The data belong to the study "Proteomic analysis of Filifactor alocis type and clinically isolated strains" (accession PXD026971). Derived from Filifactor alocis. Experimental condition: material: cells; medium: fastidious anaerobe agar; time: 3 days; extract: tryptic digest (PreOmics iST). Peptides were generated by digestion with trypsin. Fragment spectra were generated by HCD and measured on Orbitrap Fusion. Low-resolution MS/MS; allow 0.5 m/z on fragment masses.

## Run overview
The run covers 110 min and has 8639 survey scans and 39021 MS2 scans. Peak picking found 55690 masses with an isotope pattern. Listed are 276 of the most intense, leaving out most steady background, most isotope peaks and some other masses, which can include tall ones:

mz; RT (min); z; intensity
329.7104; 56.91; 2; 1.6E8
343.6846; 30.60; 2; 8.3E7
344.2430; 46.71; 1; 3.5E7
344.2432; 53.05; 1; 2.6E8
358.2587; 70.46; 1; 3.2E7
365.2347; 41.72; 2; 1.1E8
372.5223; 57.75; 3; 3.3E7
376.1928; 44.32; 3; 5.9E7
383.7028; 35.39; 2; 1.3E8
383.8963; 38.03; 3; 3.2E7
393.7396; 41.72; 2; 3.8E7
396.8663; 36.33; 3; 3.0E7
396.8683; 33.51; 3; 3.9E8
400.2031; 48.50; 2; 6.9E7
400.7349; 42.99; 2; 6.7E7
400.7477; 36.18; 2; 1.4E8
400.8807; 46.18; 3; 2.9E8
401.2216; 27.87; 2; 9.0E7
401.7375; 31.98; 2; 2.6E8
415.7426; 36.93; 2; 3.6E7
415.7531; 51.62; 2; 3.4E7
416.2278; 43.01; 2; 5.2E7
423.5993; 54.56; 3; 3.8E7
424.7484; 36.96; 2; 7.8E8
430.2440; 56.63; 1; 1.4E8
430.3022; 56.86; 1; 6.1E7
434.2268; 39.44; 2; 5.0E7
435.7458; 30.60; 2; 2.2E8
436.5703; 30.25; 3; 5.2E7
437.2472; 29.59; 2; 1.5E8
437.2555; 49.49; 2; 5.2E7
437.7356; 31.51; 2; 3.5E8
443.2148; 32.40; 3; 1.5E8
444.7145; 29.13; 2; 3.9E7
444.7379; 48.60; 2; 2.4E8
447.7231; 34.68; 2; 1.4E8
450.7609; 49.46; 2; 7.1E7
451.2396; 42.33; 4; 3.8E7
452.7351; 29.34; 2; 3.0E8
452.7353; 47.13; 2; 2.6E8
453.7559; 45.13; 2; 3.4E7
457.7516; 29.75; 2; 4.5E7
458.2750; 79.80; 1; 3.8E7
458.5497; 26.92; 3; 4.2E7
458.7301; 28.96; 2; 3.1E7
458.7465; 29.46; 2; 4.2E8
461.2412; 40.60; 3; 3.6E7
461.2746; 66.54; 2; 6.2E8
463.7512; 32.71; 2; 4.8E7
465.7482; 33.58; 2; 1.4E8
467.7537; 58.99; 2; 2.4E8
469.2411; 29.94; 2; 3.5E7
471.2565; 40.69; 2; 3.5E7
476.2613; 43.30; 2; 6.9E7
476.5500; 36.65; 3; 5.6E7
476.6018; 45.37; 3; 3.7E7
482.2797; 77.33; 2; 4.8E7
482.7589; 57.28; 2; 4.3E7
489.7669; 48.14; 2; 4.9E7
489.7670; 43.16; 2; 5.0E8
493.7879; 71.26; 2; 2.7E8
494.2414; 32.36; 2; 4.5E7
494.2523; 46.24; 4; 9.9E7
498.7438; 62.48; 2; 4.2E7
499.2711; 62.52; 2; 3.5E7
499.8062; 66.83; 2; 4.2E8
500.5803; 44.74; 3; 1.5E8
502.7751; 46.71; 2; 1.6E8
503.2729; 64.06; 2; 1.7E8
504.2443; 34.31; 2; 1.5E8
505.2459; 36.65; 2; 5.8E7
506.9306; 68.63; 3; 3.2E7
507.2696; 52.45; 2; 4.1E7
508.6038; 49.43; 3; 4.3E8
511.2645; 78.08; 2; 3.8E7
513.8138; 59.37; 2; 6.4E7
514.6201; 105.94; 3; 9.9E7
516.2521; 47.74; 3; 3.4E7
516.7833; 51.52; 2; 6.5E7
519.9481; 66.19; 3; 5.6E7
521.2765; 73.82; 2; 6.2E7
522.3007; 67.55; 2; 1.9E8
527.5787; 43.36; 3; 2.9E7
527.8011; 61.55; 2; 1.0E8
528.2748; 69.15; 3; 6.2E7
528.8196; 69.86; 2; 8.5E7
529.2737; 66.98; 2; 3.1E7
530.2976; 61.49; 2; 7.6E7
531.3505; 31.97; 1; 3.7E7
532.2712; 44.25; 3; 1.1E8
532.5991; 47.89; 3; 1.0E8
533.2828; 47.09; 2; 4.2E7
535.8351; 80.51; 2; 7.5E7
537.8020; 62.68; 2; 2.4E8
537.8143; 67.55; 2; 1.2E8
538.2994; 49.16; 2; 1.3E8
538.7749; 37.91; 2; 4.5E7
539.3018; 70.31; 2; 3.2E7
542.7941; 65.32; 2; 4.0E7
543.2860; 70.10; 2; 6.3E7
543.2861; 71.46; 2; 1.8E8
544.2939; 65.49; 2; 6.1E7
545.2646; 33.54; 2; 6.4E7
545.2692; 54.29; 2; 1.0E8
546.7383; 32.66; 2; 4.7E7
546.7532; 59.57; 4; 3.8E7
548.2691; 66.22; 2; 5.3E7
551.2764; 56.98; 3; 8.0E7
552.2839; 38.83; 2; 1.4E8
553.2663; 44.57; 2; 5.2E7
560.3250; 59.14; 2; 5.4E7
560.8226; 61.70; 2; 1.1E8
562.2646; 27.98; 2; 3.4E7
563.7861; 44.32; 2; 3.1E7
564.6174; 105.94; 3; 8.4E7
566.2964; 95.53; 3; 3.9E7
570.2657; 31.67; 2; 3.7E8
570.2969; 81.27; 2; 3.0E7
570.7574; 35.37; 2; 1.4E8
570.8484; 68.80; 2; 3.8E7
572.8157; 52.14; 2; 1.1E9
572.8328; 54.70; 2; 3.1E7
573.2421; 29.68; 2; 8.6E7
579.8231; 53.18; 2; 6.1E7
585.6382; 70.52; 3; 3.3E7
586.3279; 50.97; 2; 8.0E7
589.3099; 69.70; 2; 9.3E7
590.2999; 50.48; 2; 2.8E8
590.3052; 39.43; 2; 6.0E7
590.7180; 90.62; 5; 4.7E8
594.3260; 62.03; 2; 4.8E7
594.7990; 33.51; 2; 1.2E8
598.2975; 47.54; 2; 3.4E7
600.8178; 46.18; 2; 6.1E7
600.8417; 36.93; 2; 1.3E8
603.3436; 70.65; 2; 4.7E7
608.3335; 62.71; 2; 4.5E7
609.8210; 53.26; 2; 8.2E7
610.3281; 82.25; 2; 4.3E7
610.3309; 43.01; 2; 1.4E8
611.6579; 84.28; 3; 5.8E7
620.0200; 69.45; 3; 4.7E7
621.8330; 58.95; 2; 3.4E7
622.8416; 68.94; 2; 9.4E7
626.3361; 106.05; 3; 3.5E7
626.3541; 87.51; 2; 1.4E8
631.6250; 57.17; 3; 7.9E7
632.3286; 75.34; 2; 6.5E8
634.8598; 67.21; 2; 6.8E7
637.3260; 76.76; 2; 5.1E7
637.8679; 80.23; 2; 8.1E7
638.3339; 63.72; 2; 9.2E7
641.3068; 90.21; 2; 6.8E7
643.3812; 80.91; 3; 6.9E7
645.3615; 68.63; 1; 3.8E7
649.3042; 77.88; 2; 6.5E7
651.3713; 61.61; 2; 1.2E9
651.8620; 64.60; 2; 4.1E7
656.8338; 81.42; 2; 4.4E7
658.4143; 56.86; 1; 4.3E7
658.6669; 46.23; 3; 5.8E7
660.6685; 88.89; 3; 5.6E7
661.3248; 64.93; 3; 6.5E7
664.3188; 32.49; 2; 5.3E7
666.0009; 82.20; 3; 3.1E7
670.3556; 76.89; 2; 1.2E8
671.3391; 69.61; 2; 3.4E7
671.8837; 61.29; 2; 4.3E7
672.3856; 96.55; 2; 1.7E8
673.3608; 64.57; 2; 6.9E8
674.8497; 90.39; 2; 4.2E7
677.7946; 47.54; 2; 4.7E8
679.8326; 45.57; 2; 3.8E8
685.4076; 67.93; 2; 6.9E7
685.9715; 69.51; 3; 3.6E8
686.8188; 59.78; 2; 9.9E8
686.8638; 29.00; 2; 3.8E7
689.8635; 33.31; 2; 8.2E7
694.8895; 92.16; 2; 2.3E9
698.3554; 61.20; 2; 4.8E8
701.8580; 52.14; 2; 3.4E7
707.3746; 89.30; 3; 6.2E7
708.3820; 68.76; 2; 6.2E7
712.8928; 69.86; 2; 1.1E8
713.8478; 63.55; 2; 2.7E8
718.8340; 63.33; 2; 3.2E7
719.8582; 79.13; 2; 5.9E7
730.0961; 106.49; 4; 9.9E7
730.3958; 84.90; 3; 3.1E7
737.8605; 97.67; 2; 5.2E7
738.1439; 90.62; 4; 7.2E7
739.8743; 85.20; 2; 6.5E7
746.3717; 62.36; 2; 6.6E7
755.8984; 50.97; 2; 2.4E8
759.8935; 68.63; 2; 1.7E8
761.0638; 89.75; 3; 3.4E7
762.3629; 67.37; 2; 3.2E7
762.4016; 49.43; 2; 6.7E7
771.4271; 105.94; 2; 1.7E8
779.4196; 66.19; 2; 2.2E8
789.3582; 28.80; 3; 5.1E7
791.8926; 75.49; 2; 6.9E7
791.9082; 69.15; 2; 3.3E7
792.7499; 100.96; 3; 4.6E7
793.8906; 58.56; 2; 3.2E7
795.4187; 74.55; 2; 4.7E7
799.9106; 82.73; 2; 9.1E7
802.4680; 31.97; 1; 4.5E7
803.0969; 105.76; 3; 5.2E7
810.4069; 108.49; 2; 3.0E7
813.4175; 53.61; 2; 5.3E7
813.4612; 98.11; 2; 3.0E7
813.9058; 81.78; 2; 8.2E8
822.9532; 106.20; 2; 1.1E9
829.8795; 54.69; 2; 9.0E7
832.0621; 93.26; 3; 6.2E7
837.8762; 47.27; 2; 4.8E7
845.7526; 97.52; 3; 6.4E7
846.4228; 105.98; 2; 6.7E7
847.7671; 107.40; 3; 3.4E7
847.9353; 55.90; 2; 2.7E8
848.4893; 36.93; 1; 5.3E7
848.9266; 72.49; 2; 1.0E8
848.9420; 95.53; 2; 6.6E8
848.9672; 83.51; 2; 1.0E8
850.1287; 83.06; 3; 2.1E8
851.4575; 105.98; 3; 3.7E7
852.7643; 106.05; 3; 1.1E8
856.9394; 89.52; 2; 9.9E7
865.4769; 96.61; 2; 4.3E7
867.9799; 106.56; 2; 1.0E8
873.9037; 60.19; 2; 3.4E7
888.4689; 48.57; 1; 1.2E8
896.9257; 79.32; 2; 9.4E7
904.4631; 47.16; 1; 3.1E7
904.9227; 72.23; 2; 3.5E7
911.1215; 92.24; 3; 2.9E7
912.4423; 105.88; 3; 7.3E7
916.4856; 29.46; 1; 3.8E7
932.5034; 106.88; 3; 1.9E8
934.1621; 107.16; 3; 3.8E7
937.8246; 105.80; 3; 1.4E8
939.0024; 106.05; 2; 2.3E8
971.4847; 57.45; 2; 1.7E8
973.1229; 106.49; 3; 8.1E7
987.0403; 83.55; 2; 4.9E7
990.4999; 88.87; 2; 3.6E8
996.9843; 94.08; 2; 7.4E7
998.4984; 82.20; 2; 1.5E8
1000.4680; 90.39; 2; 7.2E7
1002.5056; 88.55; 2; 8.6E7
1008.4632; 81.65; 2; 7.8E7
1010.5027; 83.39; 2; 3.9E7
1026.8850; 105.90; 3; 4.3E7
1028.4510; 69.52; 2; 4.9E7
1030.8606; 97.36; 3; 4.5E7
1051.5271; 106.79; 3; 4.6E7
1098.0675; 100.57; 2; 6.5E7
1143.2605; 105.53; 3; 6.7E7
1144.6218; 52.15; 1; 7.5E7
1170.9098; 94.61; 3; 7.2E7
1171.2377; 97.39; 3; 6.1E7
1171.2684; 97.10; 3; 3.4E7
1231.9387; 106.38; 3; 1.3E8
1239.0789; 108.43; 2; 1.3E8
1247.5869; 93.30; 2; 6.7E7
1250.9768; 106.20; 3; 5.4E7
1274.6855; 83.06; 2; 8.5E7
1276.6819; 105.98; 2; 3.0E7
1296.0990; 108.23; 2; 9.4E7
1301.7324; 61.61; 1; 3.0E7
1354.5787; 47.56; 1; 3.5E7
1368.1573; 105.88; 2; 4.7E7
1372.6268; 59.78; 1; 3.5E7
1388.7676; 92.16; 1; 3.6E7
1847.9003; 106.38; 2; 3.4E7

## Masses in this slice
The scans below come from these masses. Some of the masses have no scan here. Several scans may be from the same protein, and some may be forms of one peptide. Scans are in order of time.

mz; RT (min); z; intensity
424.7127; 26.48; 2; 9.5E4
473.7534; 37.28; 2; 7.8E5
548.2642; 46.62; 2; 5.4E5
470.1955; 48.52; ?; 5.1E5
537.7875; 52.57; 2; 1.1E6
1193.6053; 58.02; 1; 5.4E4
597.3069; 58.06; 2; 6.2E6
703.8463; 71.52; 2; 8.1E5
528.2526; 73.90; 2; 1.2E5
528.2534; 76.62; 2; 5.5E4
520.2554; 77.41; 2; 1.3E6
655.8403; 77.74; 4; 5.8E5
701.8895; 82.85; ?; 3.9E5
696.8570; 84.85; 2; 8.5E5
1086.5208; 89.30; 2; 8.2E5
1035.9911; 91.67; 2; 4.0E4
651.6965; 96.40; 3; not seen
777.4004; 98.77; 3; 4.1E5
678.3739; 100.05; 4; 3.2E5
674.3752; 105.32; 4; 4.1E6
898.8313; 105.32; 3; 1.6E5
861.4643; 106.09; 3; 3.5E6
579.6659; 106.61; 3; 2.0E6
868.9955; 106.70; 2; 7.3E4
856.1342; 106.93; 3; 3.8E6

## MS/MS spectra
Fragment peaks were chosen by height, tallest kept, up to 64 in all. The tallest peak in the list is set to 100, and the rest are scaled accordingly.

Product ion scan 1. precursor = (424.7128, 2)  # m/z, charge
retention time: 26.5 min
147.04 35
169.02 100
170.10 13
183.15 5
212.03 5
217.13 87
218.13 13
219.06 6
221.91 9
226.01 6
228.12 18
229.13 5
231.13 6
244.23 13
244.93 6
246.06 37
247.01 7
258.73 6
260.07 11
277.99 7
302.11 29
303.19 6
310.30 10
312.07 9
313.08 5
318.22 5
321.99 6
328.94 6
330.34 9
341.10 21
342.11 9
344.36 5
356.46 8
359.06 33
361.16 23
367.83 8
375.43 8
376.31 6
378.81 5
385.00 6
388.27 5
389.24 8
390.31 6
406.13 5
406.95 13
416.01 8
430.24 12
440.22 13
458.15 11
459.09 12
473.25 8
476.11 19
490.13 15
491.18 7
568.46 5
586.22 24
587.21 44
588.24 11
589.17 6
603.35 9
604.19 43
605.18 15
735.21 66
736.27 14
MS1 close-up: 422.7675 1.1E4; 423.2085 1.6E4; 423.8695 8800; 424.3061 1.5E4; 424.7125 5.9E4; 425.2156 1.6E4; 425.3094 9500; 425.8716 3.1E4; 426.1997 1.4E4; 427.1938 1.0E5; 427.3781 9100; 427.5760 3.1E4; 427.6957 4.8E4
Putative peptide: LMQDDVK
Confidence: probable
Protein: Adenylate kinase (adk, D6GQ51)
Identified fragments: 147.04 [y1]; 246.06 [y2]; 361.16 [y3]; 476.11 [y4]; 604.19 [y5]; 735.21 [y6]; 228.12 [y2-H2O]; 458.15 [y4-H2O]; 459.09 [y4-NH3]; 587.21 [y5-NH3]; 217.13 [a2]; 586.22 [y5-H2O or b5-NH3]; 588.24 [y5-NH3 M+1]; 605.18 [y5 M+1]; 736.27 [y6 M+1]

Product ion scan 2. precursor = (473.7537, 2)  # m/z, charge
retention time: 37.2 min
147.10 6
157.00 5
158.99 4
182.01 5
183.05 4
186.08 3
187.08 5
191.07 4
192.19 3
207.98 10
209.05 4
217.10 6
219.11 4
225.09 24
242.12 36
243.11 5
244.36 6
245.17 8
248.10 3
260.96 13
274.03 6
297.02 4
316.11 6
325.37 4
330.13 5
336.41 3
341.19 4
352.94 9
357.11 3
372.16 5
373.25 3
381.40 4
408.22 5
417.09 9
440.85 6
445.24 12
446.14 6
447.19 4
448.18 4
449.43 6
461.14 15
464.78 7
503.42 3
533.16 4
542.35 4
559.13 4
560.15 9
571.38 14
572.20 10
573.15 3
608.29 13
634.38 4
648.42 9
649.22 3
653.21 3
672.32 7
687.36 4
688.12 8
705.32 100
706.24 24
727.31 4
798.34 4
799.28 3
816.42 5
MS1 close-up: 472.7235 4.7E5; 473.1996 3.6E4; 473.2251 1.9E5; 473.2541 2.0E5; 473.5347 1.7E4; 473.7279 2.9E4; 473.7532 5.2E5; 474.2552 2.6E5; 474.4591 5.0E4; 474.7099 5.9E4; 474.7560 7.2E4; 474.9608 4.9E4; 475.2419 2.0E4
Putative peptide: LQPFAENK
Confidence: probable
Protein: Uncharacterized protein (HMPREF0389_01037, D6GQR2)
Identified fragments: 147.10 [y1]; 260.96 [y2]; 461.14 [y4]; 608.29 [y5]; 705.32 [y6]; 417.09 [y7++]; 242.12 [b2]; 372.16 [y3-H2O]; 687.36 [y6-H2O]; 225.09 [b2-NH3]; 706.24 [y6 M+1]

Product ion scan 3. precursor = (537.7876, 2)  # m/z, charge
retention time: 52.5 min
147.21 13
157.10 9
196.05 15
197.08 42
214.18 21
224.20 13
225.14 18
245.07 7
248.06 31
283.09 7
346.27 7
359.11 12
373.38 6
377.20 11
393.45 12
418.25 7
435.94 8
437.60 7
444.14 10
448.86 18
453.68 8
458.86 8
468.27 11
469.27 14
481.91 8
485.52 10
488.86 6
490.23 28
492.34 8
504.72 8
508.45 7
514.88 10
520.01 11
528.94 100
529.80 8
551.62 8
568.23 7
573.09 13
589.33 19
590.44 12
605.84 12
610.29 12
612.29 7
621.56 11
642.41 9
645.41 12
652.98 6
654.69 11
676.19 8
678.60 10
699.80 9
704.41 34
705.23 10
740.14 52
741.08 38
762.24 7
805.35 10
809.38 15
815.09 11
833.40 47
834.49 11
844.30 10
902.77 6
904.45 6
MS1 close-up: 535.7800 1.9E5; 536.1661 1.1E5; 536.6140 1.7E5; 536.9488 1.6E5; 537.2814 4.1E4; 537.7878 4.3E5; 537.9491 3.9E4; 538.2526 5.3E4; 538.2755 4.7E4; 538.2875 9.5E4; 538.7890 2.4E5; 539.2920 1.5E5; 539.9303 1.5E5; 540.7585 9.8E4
Putative peptide: QIEDVLETK
Confidence: confident
Protein: Uncharacterized protein (HMPREF0389_01037, D6GQR2)
Identified fragments: 147.21 [y1]; 248.06 [y2]; 377.20 [y3]; 490.23 [y4]; 589.33 [y5]; 704.41 [y6]; 833.40 [y7]; 224.20 [b2-H2O]; 225.14 [b2-NH3]; 468.27 [b4-H2O]; 469.27 [b4-NH3]; 568.23 [b5-NH3]; 809.38 [b7-H2O]; 214.18 [a2]; 528.94 [parent-H2O++]; 705.23 [y6 M+1]; 834.49 [y7 M+1]

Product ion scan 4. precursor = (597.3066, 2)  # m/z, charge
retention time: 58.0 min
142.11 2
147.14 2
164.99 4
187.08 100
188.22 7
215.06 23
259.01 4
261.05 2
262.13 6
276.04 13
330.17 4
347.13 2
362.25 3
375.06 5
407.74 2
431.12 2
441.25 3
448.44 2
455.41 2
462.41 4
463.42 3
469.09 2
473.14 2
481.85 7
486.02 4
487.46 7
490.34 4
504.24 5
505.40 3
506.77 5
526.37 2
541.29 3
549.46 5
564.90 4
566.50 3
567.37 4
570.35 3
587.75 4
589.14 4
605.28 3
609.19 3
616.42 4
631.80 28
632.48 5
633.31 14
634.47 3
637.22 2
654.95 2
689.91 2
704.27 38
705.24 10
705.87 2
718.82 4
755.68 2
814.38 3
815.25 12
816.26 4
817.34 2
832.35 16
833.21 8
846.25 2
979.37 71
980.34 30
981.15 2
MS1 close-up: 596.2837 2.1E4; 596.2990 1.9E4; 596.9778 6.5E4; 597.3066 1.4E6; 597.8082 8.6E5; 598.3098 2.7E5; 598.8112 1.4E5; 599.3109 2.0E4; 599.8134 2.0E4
Putative peptide: TIFQAEELDK
Confidence: confident
Protein: Adenylate kinase (adk, D6GQ51)
Identified fragments: 147.14 [y1]; 262.13 [y2]; 504.24 [y4]; 633.31 [y5]; 704.27 [y6]; 832.35 [y7]; 979.37 [y8]; 215.06 [b2]; 362.25 [b3]; 814.38 [y7-H2O]; 815.25 [y7-NH3]; 473.14 [b4-NH3]; 187.08 [a2]; 634.47 [y5 M+1]; 705.24 [y6 M+1]; 816.26 [y7-NH3 M+1]; 833.21 [y7 M+1]; 980.34 [y8 M+1]

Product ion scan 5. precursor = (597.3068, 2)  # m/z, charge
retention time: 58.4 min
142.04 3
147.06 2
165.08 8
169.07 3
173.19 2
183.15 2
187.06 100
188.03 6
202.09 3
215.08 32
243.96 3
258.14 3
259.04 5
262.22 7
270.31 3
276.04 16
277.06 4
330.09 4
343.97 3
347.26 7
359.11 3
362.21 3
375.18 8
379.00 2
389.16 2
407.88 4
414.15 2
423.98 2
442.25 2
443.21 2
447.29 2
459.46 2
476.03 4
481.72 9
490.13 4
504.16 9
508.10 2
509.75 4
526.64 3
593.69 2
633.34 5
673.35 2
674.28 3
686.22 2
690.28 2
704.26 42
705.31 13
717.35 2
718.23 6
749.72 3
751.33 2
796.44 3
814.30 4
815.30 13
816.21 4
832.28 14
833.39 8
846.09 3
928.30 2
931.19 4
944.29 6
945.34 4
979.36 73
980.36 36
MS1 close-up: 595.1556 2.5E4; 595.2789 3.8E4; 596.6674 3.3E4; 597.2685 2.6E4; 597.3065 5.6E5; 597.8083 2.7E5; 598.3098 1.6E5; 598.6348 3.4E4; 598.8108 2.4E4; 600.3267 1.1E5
Same precursor as scan 4 and at about the same time. Shared peaks include that scan's b2, b3, y1, y4, y6, y7 and y8.
Putative peptide: TIFQAEELDK
Confidence: confident
Protein: Adenylate kinase (adk, D6GQ51)
Identified fragments: 147.06 [y1]; 375.18 [y3]; 504.16 [y4]; 704.26 [y6]; 832.28 [y7]; 979.36 [y8]; 215.08 [b2]; 362.21 [b3]; 690.28 [b6]; 686.22 [y6-H2O]; 814.30 [y7-H2O]; 815.30 [y7-NH3]; 187.06 [a2]; 481.72 [y8-H2O++ or y8-NH3++]; 705.31 [y6 M+1]; 816.21 [y7-NH3 M+1]; 833.39 [y7 M+1]; 980.36 [y8 M+1]

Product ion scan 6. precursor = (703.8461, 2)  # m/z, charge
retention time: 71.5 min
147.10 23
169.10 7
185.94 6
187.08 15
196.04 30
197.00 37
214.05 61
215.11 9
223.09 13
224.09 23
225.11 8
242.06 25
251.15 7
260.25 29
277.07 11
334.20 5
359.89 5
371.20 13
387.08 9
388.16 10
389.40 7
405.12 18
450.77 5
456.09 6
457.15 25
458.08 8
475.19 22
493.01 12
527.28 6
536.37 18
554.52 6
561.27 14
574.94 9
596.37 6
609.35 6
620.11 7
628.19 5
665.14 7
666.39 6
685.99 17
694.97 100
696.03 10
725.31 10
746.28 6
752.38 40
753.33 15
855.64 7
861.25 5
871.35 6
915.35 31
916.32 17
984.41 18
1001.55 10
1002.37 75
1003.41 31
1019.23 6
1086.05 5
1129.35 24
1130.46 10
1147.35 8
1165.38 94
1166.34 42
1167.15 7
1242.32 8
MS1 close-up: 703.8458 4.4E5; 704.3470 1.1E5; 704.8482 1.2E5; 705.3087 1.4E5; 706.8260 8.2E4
Putative peptide: QLYSYSEFEIK
Confidence: confident
Protein: Uncharacterized protein (HMPREF0389_01037, D6GQR2)
Identified fragments: 147.10 [y1]; 260.25 [y2]; 536.37 [y4]; 665.14 [y5]; 752.38 [y6]; 915.35 [y7]; 1002.37 [y8]; 1165.38 [y9]; 242.06 [b2]; 405.12 [b3]; 871.35 [b7]; 371.20 [y3-H2O]; 984.41 [y8-H2O]; 224.09 [b2-H2O]; 387.08 [b3-H2O]; 388.16 [b3-NH3]; 475.19 [b4-NH3]; 725.31 [b6-NH3]; 1129.35 [b9-H2O]; 1242.32 [b10-H2O]; 214.05 [a2]; 694.97 [parent-H2O++]; 753.33 [y6 M+1]; 916.32 [y7 M+1]; 1003.41 [y8 M+1]; 1166.34 [y9 M+1]

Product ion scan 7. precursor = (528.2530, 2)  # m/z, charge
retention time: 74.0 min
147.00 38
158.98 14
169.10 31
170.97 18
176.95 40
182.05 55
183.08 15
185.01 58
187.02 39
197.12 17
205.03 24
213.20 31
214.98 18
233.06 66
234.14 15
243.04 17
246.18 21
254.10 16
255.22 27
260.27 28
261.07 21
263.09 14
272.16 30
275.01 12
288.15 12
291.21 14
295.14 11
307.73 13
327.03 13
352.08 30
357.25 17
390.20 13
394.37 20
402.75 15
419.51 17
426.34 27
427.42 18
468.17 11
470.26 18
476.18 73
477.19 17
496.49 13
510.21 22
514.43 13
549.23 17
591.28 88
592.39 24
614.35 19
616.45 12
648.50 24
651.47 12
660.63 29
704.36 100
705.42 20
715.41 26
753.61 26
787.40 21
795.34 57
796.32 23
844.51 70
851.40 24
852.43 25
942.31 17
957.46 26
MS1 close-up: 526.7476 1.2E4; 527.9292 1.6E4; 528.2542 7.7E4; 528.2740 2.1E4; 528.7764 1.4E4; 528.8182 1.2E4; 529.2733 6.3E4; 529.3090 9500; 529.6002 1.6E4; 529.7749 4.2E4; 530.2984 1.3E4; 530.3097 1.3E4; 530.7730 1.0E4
Putative peptide: GFM[+15.9949]LDGFPR
Confidence: confident
Protein: Adenylate kinase (adk, D6GQ51)
Identified fragments: 272.16 [y2]; 476.18 [y4]; 591.28 [y5]; 704.36 [y6]; 851.40 [y7]; 426.34 [y7++]; 205.03 [b2]; 352.08 [b3]; 254.10 [y2-H2O]; 187.02 [b2-H2O]; 176.95 [a2]; 477.19 [y4 M+1]; 592.39 [y5 M+1]; 705.42 [y6 M+1]

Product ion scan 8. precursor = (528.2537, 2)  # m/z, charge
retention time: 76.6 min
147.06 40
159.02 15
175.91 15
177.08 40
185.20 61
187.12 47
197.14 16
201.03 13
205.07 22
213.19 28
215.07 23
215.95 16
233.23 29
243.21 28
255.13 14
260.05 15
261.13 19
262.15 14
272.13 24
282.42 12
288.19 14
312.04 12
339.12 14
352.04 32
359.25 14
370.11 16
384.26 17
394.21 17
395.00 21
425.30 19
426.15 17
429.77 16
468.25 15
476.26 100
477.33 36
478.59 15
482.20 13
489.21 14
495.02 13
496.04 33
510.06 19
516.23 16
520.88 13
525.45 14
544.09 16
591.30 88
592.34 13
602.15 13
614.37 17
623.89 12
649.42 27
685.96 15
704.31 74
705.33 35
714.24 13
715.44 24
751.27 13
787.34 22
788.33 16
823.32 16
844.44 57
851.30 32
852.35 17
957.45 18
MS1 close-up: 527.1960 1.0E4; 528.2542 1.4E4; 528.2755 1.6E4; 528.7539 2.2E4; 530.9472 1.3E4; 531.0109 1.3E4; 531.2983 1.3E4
Same precursor as scan 7, but 3 min later. Recurring here: that scan's b2, b3, y2, y4, y5, y6 and y7.
Putative peptide: GFM[+15.9949]LDGFPR
Confidence: confident
Protein: Adenylate kinase (adk, D6GQ51)
Identified fragments: 272.13 [y2]; 476.26 [y4]; 591.30 [y5]; 704.31 [y6]; 851.30 [y7]; 205.07 [b2]; 352.04 [b3]; 255.13 [y2-NH3]; 187.12 [b2-H2O]; 177.08 [a2]; 477.33 [y4 M+1]; 592.34 [y5 M+1]; 705.33 [y6 M+1]; 852.35 [y7 M+1]

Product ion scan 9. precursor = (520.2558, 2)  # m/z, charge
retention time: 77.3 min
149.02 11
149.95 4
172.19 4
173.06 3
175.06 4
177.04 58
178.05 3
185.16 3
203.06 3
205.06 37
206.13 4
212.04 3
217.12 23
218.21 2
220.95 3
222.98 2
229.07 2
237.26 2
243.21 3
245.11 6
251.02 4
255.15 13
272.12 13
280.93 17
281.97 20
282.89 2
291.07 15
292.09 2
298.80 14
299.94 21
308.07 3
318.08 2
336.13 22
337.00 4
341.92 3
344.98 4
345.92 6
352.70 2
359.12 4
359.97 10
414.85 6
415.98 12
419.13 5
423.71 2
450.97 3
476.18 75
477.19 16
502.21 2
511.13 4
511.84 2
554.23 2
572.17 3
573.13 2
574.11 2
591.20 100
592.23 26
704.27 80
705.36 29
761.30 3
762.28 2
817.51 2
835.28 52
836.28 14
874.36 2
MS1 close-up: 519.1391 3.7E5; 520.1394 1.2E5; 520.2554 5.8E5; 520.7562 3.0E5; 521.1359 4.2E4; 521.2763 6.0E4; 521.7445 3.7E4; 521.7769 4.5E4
Compared with scan 7, this peptide measures about 15.99 Da lighter. Shared peaks include that scan's b2, y2, y4, y5 and y6. Shifted by that mass: scan 7's b3 to 336.13, y7 to 835.28.
Putative peptide: GFMLDGFPR
Confidence: confident
Protein: Adenylate kinase (adk, D6GQ51)
Identified fragments: 175.06 [y1]; 272.12 [y2]; 419.13 [y3]; 476.18 [y4]; 591.20 [y5]; 704.27 [y6]; 352.70 [y6++]; 835.28 [y7]; 205.06 [b2]; 336.13 [b3]; 255.15 [y2-NH3]; 574.11 [y5-NH3]; 318.08 [b3-H2O]; 177.04 [a2]; 308.07 [a3]; 477.19 [y4 M+1]; 592.23 [y5 M+1]; 705.36 [y6 M+1]; 836.28 [y7 M+1]

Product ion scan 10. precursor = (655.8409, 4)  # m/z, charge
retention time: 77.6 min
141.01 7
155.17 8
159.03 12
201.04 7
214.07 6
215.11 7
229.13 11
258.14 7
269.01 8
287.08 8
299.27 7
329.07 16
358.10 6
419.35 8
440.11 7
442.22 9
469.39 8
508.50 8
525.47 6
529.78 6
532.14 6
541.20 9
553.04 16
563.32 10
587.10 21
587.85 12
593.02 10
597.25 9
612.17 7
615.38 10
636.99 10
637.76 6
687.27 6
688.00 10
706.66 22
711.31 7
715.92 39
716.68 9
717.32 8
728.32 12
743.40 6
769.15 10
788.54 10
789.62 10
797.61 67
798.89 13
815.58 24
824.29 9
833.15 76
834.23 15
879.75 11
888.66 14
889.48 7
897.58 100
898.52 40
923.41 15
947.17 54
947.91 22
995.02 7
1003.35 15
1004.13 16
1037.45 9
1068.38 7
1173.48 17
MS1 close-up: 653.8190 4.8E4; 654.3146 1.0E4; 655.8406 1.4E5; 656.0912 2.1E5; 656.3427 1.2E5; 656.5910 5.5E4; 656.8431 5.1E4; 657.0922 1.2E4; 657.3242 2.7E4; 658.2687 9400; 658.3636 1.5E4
Putative peptide: GTQAEQIVEAYGTVHISTGDIFRK
Confidence: confident
Protein: Adenylate kinase (adk, D6GQ51)
Identified fragments: 563.32 [y4]; 923.41 [y8]; 636.99 [y11++]; 687.27 [y12++]; 715.92 [y13++]; 797.61 [y14++]; 532.14 [y14+++]; 833.15 [y15++]; 897.58 [y16++]; 947.17 [y17++]; 1003.35 [y18++]; 159.03 [b2]; 287.08 [b3]; 358.10 [b4]; 728.32 [b7]; 717.32 [y6-H2O]; 788.54 [y14-H2O++]; 888.66 [y16-H2O++]; 141.01 [b2-H2O]; 269.01 [b3-H2O]; 597.25 [b6-H2O]; 711.31 [b7-NH3]; 615.38 [b12-H2O++ or b6]; 1173.48 [b11-NH3 or y10]

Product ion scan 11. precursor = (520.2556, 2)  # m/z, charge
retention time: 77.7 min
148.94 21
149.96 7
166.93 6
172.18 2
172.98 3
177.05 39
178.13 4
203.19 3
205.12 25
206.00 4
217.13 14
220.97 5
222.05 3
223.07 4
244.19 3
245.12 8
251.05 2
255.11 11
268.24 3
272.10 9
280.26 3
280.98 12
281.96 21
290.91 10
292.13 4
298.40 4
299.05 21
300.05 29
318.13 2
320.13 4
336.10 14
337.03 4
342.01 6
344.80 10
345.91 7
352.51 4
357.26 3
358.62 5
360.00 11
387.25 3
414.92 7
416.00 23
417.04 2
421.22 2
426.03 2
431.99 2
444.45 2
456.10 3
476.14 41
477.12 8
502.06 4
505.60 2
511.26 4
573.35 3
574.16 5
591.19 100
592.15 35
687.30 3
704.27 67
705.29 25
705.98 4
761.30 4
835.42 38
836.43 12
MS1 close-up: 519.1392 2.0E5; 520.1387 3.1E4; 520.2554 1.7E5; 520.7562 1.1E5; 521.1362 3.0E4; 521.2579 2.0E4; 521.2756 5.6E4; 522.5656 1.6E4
Same precursor as scan 9 and at about the same time. Shared peaks include that scan's b2, b3, y2, y4, y5, y6 and y7.
Putative peptide: GFMLDGFPR
Confidence: confident
Protein: Adenylate kinase (adk, D6GQ51)
Identified fragments: 272.10 [y2]; 476.14 [y4]; 591.19 [y5]; 704.27 [y6]; 835.42 [y7]; 205.12 [b2]; 336.10 [b3]; 255.11 [y2-NH3]; 574.16 [y5-NH3]; 687.30 [y6-NH3]; 318.13 [b3-H2O]; 177.05 [a2]; 477.12 [y4 M+1]; 592.15 [y5 M+1]; 705.29 [y6 M+1]; 836.43 [y7 M+1]

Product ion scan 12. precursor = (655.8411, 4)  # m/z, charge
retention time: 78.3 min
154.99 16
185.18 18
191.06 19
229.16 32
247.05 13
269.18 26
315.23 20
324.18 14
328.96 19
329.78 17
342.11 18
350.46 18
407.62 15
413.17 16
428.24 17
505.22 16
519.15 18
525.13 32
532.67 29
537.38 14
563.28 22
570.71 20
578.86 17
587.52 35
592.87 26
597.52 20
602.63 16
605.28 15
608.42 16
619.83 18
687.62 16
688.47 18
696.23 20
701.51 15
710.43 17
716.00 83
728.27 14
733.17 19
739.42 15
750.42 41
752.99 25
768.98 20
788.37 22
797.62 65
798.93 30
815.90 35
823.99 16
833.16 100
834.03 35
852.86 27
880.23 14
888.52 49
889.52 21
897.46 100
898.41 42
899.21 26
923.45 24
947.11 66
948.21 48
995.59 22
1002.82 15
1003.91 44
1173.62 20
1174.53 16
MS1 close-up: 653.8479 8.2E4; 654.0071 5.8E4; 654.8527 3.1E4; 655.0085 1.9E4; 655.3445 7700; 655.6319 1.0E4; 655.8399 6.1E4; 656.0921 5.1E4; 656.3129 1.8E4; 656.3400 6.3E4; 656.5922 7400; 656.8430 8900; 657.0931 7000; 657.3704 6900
The same precursor as scan 10. Shared peaks include scan 10's y4, y8, y12++, y13++, y14++, y15++, y16++ and y17++.
Putative peptide: GTQAEQIVEAYGTVHISTGDIFRK
Confidence: probable
Protein: Adenylate kinase (adk, D6GQ51)
Identified fragments: 563.28 [y4]; 923.45 [y8]; 1173.62 [y10]; 587.52 [y10++]; 687.62 [y12++]; 716.00 [y13++]; 797.62 [y14++]; 833.16 [y15++]; 897.46 [y16++]; 947.11 [y17++]; 1003.91 [y18++]; 728.27 [b7]; 269.18 [b3-H2O]; 710.43 [b7-H2O]; 1174.53 [y10 M+1]

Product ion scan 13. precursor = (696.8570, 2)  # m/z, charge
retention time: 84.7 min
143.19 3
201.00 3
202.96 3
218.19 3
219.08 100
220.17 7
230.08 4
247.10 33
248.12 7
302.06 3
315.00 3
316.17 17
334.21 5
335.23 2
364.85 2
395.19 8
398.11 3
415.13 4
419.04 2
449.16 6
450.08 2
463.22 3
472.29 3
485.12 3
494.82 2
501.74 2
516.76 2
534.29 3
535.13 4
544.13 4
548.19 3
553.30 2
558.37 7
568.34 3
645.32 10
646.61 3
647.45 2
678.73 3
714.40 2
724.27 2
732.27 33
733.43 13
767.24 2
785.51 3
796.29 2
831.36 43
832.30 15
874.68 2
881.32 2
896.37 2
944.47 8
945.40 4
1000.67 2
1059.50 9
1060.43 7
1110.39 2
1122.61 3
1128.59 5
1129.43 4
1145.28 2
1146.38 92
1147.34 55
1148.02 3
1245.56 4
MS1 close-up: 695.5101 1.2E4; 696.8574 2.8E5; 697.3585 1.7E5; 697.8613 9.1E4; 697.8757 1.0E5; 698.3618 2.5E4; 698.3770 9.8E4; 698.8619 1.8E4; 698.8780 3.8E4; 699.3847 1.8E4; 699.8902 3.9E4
Putative peptide: FVSDIVSSYFTK
Confidence: confident
Protein: Uncharacterized protein (HMPREF0389_01037, D6GQR2)
Identified fragments: 248.12 [y2]; 395.19 [y3]; 558.37 [y4]; 645.32 [y5]; 732.27 [y6]; 831.36 [y7]; 944.47 [y8]; 1059.50 [y9]; 1146.38 [y10]; 1245.56 [y11]; 247.10 [b2]; 334.21 [b3]; 449.16 [b4]; 714.40 [y6-H2O]; 316.17 [b3-H2O]; 219.08 [a2]; 534.29 [a5]; 450.08 [b4 M+1]; 733.43 [y6 M+1]; 832.30 [y7 M+1]; 945.40 [y8 M+1]; 1060.43 [y9 M+1]; 1147.34 [y10 M+1]

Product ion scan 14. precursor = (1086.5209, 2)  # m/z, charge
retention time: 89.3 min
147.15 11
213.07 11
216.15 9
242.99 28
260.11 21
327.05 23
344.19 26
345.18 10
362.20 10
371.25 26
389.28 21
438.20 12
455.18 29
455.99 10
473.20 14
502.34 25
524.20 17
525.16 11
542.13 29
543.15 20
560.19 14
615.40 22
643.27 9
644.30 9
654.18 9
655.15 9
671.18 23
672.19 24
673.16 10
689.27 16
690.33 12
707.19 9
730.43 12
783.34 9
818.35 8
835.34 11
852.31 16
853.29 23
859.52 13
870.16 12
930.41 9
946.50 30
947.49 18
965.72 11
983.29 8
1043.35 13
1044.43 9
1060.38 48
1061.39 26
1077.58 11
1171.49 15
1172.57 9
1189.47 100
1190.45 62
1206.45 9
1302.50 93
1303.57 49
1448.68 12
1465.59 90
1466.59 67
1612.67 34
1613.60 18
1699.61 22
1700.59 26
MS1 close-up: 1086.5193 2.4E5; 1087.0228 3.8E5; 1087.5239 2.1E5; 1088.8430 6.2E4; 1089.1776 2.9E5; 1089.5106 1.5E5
Putative peptide: ETNQSFYIENSEDLLELK
Confidence: confident
Protein: Uncharacterized protein (HMPREF0389_01037, D6GQR2)
Identified fragments: 147.15 [y1]; 260.11 [y2]; 389.28 [y3]; 502.34 [y4]; 615.40 [y5]; 730.43 [y6]; 859.52 [y7]; 946.50 [y8]; 1060.38 [y9]; 1189.47 [y10]; 1302.50 [y11]; 1465.59 [y12]; 1612.67 [y13]; 1699.61 [y14]; 473.20 [b4]; 560.19 [b5]; 707.19 [b6]; 870.16 [b7]; 983.29 [b8]; 242.99 [y2-NH3]; 1043.35 [y9-NH3]; 1171.49 [y10-H2O]; 1448.68 [y12-NH3]; 213.07 [b2-H2O]; 327.05 [b3-H2O]; 455.18 [b4-H2O]; 542.13 [b5-H2O]; 689.27 [b6-H2O]; 852.31 [b7-H2O]; 853.29 [b7-NH3]; 1077.58 [parent-H2O++]; 947.49 [y8 M+1]; 1044.43 [y9-NH3 M+1]; 1061.39 [y9 M+1]; 1172.57 [y10-H2O M+1]; 1190.45 [y10 M+1]; 1303.57 [y11 M+1]; 1466.59 [y12 M+1]; 1613.60 [y13 M+1]; 1700.59 [y14 M+1]

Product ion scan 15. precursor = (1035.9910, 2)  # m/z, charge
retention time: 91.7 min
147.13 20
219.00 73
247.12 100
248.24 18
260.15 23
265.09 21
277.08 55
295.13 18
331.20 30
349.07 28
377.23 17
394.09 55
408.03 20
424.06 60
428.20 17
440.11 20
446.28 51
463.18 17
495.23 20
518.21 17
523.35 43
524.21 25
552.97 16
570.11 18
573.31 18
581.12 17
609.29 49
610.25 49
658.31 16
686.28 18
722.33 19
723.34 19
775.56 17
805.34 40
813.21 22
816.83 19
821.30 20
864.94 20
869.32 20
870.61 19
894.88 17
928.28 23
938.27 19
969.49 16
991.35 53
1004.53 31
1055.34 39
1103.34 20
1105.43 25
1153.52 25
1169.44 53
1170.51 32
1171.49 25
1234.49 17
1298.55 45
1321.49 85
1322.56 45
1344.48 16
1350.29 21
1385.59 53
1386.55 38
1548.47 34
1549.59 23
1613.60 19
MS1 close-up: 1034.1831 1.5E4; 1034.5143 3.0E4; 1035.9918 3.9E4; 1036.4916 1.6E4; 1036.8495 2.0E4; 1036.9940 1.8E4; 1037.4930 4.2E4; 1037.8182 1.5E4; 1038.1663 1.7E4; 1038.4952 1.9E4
Putative peptide: VFFEYSENSVM[+15.9949]LYDALK
Confidence: confident
Protein: Uncharacterized protein (HMPREF0389_01037, D6GQR2)
Identified fragments: 147.13 [y1]; 260.15 [y2]; 331.20 [y3]; 446.28 [y4]; 609.29 [y5]; 722.33 [y6]; 869.32 [y7]; 1055.34 [y9]; 1169.44 [y10]; 1298.55 [y11]; 1385.59 [y12]; 1548.47 [y13]; 247.12 [b2]; 394.09 [b3]; 523.35 [b4]; 686.28 [b5]; 1103.34 [b9]; 428.20 [y4-H2O]; 219.00 [a2]; 495.23 [a4]; 658.31 [a5]; 1170.51 [y10 M+1]; 1386.55 [y12 M+1]; 1549.59 [y13 M+1]

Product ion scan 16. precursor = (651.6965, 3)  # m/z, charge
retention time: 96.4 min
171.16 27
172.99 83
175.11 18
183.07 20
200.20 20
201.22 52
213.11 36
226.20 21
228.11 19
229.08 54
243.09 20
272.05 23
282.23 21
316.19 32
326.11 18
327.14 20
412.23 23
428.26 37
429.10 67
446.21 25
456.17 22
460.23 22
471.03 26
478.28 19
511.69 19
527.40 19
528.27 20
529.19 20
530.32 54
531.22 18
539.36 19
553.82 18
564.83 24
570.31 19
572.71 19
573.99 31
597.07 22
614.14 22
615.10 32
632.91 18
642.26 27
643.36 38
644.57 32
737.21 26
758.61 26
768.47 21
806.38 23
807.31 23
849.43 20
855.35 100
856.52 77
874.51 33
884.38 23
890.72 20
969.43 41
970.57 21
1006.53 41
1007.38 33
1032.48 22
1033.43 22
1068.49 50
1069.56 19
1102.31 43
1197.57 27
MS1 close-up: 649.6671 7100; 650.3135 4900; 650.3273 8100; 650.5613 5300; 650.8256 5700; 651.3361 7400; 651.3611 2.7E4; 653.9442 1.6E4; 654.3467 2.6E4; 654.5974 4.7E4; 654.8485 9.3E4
Putative peptide: IDTVVNIEVNPDILIER as its M+1 isotope
Confidence: confident
Protein: Adenylate kinase (adk, D6GQ51)
Identified fragments: 175.11 [y1]; 530.32 [y4]; 643.36 [y5]; 855.35 [y7]; 428.26 [y7++]; 969.43 [y8]; 1068.49 [y9]; 1197.57 [y10]; 229.08 [b2]; 429.10 [b4]; 528.27 [b5]; 642.26 [b6]; 884.38 [b8]; 768.47 [b14++]; 531.22 [y4 M+1]; 970.57 [y8 M+1]; 1069.56 [y9 M+1]

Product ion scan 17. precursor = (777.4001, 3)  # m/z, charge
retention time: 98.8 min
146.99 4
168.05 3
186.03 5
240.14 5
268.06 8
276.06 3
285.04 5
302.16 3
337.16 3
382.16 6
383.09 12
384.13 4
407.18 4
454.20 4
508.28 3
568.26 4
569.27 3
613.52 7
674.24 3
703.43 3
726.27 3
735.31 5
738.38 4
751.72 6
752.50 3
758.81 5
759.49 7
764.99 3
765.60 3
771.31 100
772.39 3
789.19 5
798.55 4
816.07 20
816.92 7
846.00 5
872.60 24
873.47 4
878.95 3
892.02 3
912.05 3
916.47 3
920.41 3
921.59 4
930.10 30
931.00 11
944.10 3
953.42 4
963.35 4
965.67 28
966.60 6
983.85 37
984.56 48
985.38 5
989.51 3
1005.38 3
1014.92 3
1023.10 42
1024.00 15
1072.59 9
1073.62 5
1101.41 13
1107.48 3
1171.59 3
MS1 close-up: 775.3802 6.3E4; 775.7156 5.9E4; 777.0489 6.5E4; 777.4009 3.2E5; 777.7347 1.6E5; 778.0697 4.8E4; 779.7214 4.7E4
Putative peptide: unknown

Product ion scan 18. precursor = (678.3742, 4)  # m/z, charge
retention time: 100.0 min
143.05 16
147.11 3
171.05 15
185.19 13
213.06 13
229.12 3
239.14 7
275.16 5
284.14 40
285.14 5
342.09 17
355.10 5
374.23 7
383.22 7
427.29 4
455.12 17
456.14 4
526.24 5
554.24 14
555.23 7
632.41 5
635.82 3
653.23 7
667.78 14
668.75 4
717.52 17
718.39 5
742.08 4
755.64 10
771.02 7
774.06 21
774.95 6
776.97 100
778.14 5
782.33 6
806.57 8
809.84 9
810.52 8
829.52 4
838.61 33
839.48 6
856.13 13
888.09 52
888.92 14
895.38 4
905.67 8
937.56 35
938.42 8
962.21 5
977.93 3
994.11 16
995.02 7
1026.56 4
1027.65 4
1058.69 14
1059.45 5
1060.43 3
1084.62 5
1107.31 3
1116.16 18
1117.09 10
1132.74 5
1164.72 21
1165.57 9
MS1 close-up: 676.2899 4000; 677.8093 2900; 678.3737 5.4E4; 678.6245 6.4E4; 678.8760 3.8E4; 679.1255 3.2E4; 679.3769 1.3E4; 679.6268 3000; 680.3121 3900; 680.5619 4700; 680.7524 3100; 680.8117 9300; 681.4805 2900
Putative peptide: GLLVPDELVVELVADRLM[+15.9949]QDDVKK
Confidence: confident
Protein: Adenylate kinase (adk, D6GQ51)
Identified fragments: 147.11 [y1]; 275.16 [y2]; 374.23 [y3]; 632.41 [y10++]; 667.78 [y11++]; 717.52 [y12++]; 774.06 [y13++]; 838.61 [y14++]; 888.09 [y15++]; 937.56 [y16++]; 994.11 [y17++]; 1058.69 [y18++]; 1116.16 [y19++]; 776.97 [y20+++]; 809.84 [y21+++]; 171.05 [b2]; 284.14 [b3]; 383.22 [b4]; 143.05 [a2]; 1164.72 [y20++ or b11]

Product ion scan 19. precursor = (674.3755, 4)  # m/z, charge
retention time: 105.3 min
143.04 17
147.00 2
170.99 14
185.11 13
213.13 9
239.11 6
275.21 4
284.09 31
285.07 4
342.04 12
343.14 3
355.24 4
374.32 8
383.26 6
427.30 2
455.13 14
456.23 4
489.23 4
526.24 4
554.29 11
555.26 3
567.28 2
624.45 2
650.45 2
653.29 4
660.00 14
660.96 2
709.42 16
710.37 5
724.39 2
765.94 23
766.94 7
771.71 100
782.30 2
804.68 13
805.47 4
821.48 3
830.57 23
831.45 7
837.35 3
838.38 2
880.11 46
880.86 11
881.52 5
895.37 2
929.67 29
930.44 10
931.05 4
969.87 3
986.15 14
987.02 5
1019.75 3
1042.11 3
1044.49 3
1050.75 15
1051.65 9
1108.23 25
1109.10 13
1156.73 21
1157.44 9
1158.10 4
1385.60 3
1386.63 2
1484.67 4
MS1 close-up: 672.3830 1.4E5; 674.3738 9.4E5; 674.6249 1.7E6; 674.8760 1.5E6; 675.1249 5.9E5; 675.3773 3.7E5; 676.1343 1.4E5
Relative to scan 18, this peptide measures about 15.99 Da lighter. Recurring here: scan 18's b2, b3, b4, y1, y2 and y3. Moved by the same mass, divided by the ion's charge: scan 18's y10++ to 624.45, y11++ to 660.00, y12++ to 709.42, y13++ to 765.94, y14++ to 830.57.
Putative peptide: GLLVPDELVVELVADRLMQDDVKK
Confidence: confident
Protein: Adenylate kinase (adk, D6GQ51)
Identified fragments: 147.00 [y1]; 275.21 [y2]; 374.32 [y3]; 489.23 [y4]; 624.45 [y10++]; 660.00 [y11++]; 709.42 [y12++]; 765.94 [y13++]; 830.57 [y14++]; 554.29 [y14+++]; 929.67 [y16++]; 986.15 [y17++]; 1050.75 [y18++]; 1108.23 [y19++]; 1156.73 [y20++]; 771.71 [y20+++]; 804.68 [y21+++]; 170.99 [b2]; 284.09 [b3]; 383.26 [b4]; 724.39 [b7]; 837.35 [b8]; 821.48 [y14-H2O++]; 143.04 [a2]; 355.24 [a4]; 880.11 [y15++ or y23+++]; 838.38 [b8 M+1]

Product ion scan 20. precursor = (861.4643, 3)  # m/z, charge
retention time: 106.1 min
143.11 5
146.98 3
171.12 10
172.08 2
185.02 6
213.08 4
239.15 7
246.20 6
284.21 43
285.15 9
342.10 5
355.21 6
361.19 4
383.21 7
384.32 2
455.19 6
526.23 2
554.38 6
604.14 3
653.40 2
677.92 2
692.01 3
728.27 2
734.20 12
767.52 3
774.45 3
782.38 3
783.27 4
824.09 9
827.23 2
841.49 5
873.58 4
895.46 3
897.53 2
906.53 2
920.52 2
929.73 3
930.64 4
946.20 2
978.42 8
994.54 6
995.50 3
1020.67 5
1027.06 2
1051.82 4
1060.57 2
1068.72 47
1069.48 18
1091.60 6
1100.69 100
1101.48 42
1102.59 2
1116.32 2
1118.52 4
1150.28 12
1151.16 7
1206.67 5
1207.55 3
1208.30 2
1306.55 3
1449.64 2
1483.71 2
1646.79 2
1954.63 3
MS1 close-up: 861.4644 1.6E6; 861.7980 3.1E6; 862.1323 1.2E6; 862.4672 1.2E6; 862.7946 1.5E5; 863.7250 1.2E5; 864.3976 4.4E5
Against scan 18, this peptide measures about 128.10 Da lighter. Shared peaks include that scan's b2, b3, b4 and y1. Moved by the same mass, divided by the ion's charge: scan 18's y3 to 246.20 (y2 here), y12++ to 653.40 (y11++ here), y14++ to 774.45 (y13++ here), y15++ to 824.09 (y14++ here), y16++ to 873.58 (y15++ here).
Putative peptide: GLLVPDELVVELVADRLM[+15.9949]QDDVK
Confidence: confident
Protein: Adenylate kinase (adk, D6GQ51)
Identified fragments: 146.98 [y1]; 246.20 [y2]; 361.19 [y3]; 1020.67 [y8]; 653.40 [y11++]; 774.45 [y13++]; 1646.79 [y14]; 824.09 [y14++]; 873.58 [y15++]; 994.54 [y17++]; 1100.69 [y19++]; 734.20 [y19+++]; 1150.28 [y20++]; 171.12 [b2]; 284.21 [b3]; 383.21 [b4]; 1118.52 [y9-NH3]; 1091.60 [y19-H2O++]; 143.11 [a2]; 384.32 [b4 M+1]

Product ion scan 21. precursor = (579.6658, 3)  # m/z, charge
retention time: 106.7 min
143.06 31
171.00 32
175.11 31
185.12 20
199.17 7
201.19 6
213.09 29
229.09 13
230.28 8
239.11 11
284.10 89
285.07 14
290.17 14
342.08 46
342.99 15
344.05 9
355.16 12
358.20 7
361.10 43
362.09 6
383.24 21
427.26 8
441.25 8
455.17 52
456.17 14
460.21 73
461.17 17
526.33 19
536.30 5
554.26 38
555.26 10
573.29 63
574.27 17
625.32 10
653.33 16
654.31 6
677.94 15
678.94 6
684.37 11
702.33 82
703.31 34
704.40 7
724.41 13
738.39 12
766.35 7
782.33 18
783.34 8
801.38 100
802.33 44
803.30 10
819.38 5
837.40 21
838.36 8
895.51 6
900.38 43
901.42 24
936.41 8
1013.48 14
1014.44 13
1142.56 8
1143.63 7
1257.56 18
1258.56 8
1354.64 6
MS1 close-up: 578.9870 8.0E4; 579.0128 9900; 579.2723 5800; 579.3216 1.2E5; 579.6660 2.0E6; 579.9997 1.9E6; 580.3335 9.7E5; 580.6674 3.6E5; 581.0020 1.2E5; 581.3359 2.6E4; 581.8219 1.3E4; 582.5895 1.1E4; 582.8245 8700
Relative to scan 19, the neutral mass is about 957.50 Da lighter. Shared peaks include scan 19's b2, b3, b4 and b8. Shifted by that mass, divided by the ion's charge: that scan's y20++ to 677.94 (y12++ here).
Putative peptide: GLLVPDELVVELVADR
Confidence: confident
Protein: Adenylate kinase (adk, D6GQ51)
Identified fragments: 175.11 [y1]; 290.17 [y2]; 361.10 [y3]; 460.21 [y4]; 573.29 [y5]; 702.33 [y6]; 801.38 [y7]; 900.38 [y8]; 1013.48 [y9]; 1142.56 [y10]; 1257.56 [y11]; 1354.64 [y12]; 677.94 [y12++]; 171.00 [b2]; 284.10 [b3]; 383.24 [b4]; 837.40 [b8]; 936.41 [b9]; 782.33 [b15++]; 684.37 [y6-H2O]; 819.38 [b8-H2O]; 143.06 [a2]; 355.16 [a4]; 724.41 [b7 or b14++]; 362.09 [y3 M+1]; 461.17 [y4 M+1]; 574.27 [y5 M+1]; 703.31 [y6 M+1]; 802.33 [y7 M+1]; 838.36 [b8 M+1]; 901.42 [y8 M+1]; 1143.63 [y10 M+1]; 1258.56 [y11 M+1]

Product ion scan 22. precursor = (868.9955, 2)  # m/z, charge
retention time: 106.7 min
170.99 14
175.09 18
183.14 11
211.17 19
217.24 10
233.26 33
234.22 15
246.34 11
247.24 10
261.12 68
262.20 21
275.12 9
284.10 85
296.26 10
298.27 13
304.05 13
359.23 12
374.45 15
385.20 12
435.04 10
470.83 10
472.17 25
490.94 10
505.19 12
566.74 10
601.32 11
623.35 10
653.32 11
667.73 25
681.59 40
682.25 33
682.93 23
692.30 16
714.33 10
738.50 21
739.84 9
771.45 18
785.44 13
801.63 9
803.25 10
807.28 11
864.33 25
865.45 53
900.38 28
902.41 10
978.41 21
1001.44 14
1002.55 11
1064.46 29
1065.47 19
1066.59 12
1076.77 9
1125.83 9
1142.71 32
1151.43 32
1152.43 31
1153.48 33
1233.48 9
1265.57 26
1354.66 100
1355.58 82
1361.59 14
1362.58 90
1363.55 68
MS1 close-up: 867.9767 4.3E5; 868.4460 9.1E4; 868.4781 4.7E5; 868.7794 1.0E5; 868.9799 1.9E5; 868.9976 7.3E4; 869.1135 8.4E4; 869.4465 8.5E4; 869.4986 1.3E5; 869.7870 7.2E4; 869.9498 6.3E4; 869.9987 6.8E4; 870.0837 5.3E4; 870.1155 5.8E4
The same neutral mass as scan 21, at another charge and at about the same time. The peaks in common include scan 21's b2, b3, y1, y7, y8, y10 and y12.
Putative peptide: GLLVPDELVVELVADR
Confidence: probable
Protein: Adenylate kinase (adk, D6GQ51)
Identified fragments: 175.09 [y1]; 801.63 [y7]; 900.38 [y8]; 1142.71 [y10]; 1354.66 [y12]; 170.99 [b2]; 284.10 [b3]; 1355.58 [y12 M+1]

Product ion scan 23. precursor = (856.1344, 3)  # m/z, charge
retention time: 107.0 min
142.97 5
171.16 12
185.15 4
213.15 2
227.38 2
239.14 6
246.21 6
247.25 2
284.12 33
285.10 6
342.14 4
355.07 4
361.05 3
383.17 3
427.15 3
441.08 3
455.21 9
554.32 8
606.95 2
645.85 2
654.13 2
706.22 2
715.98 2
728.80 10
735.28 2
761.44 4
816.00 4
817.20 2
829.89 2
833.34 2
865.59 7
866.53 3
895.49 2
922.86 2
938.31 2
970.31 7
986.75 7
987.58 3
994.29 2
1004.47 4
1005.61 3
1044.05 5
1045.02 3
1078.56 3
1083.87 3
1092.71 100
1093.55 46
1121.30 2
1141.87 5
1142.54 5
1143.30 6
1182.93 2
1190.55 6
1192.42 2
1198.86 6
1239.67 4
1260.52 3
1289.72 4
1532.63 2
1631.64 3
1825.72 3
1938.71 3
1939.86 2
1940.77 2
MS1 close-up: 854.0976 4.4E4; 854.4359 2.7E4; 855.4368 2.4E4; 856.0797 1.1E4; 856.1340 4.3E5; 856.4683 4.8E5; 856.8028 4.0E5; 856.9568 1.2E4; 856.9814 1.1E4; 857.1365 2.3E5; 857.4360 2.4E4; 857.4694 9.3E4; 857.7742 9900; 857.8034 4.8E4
Compared with scan 20, the neutral mass is about 15.99 Da lighter. Shared peaks include that scan's b2, b3, b4 and y2. Shifted by that mass, divided by the ion's charge: that scan's y8 to 1004.47, y14++ to 816.00, y15++ to 865.59, y17++ to 986.75, y19++ to 1092.71.
Putative peptide: GLLVPDELVVELVADRLMQDDVK
Confidence: confident
Protein: Adenylate kinase (adk, D6GQ51)
Identified fragments: 246.21 [y2]; 735.28 [y6]; 1004.47 [y8]; 1190.55 [y10]; 1289.72 [y11]; 816.00 [y14++]; 865.59 [y15++]; 986.75 [y17++]; 1044.05 [y18++]; 1092.71 [y19++]; 728.80 [y19+++]; 1198.86 [y21++]; 171.16 [b2]; 284.12 [b3]; 383.17 [b4]; 1005.61 [y8 M+1]

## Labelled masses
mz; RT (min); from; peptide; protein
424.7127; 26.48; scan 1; LMQDDVK; adk
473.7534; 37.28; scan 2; LQPFAENK; Uncharacterized protein (D6GQR2)
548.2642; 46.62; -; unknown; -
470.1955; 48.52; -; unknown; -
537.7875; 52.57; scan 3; QIEDVLETK; Uncharacterized protein (D6GQR2)
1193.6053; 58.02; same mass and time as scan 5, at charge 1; TIFQAEELDK; adk
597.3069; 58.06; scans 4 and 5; TIFQAEELDK; adk
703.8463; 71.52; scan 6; QLYSYSEFEIK; Uncharacterized protein (D6GQR2)
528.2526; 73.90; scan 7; GFM[+15.9949]LDGFPR; adk
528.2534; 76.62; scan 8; GFM[+15.9949]LDGFPR; adk
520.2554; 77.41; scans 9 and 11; GFMLDGFPR; adk
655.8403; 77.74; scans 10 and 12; GTQAEQIVEAYGTVHISTGDIFRK; adk
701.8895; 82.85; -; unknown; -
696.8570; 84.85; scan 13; FVSDIVSSYFTK; Uncharacterized protein (D6GQR2)
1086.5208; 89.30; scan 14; ETNQSFYIENSEDLLELK; Uncharacterized protein (D6GQR2)
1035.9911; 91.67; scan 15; VFFEYSENSVM[+15.9949]LYDALK; Uncharacterized protein (D6GQR2)
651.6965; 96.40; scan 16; IDTVVNIEVNPDILIER as its M+1 isotope; adk
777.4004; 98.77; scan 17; unknown; -
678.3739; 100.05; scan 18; GLLVPDELVVELVADRLM[+15.9949]QDDVKK; adk
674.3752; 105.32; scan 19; GLLVPDELVVELVADRLMQDDVKK; adk
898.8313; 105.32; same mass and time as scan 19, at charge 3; GLLVPDELVVELVADRLMQDDVKK; adk
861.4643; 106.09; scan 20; GLLVPDELVVELVADRLM[+15.9949]QDDVK; adk
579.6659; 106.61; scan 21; GLLVPDELVVELVADR; adk
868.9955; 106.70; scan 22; GLLVPDELVVELVADR; adk
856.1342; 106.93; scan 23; GLLVPDELVVELVADRLMQDDVK; adk

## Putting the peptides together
- Scans 1, 4, 5, 7, 8, 9, 10, 11, 12, 16, 18, 19, 20, 21, 22 and 23: 8 peptides of Adenylate kinase (adk, D6GQ51). These scans cover residues 14-37, 56-98 and 107-123 of its 216 residues.
- Scans 2, 3, 6, 13, 14 and 15: 6 peptides of Uncharacterized protein (HMPREF0389_01037, D6GQR2). These scans cover residues 4-20, 38-48, 53-60, 250-267 and 272-292 of its 312 residues.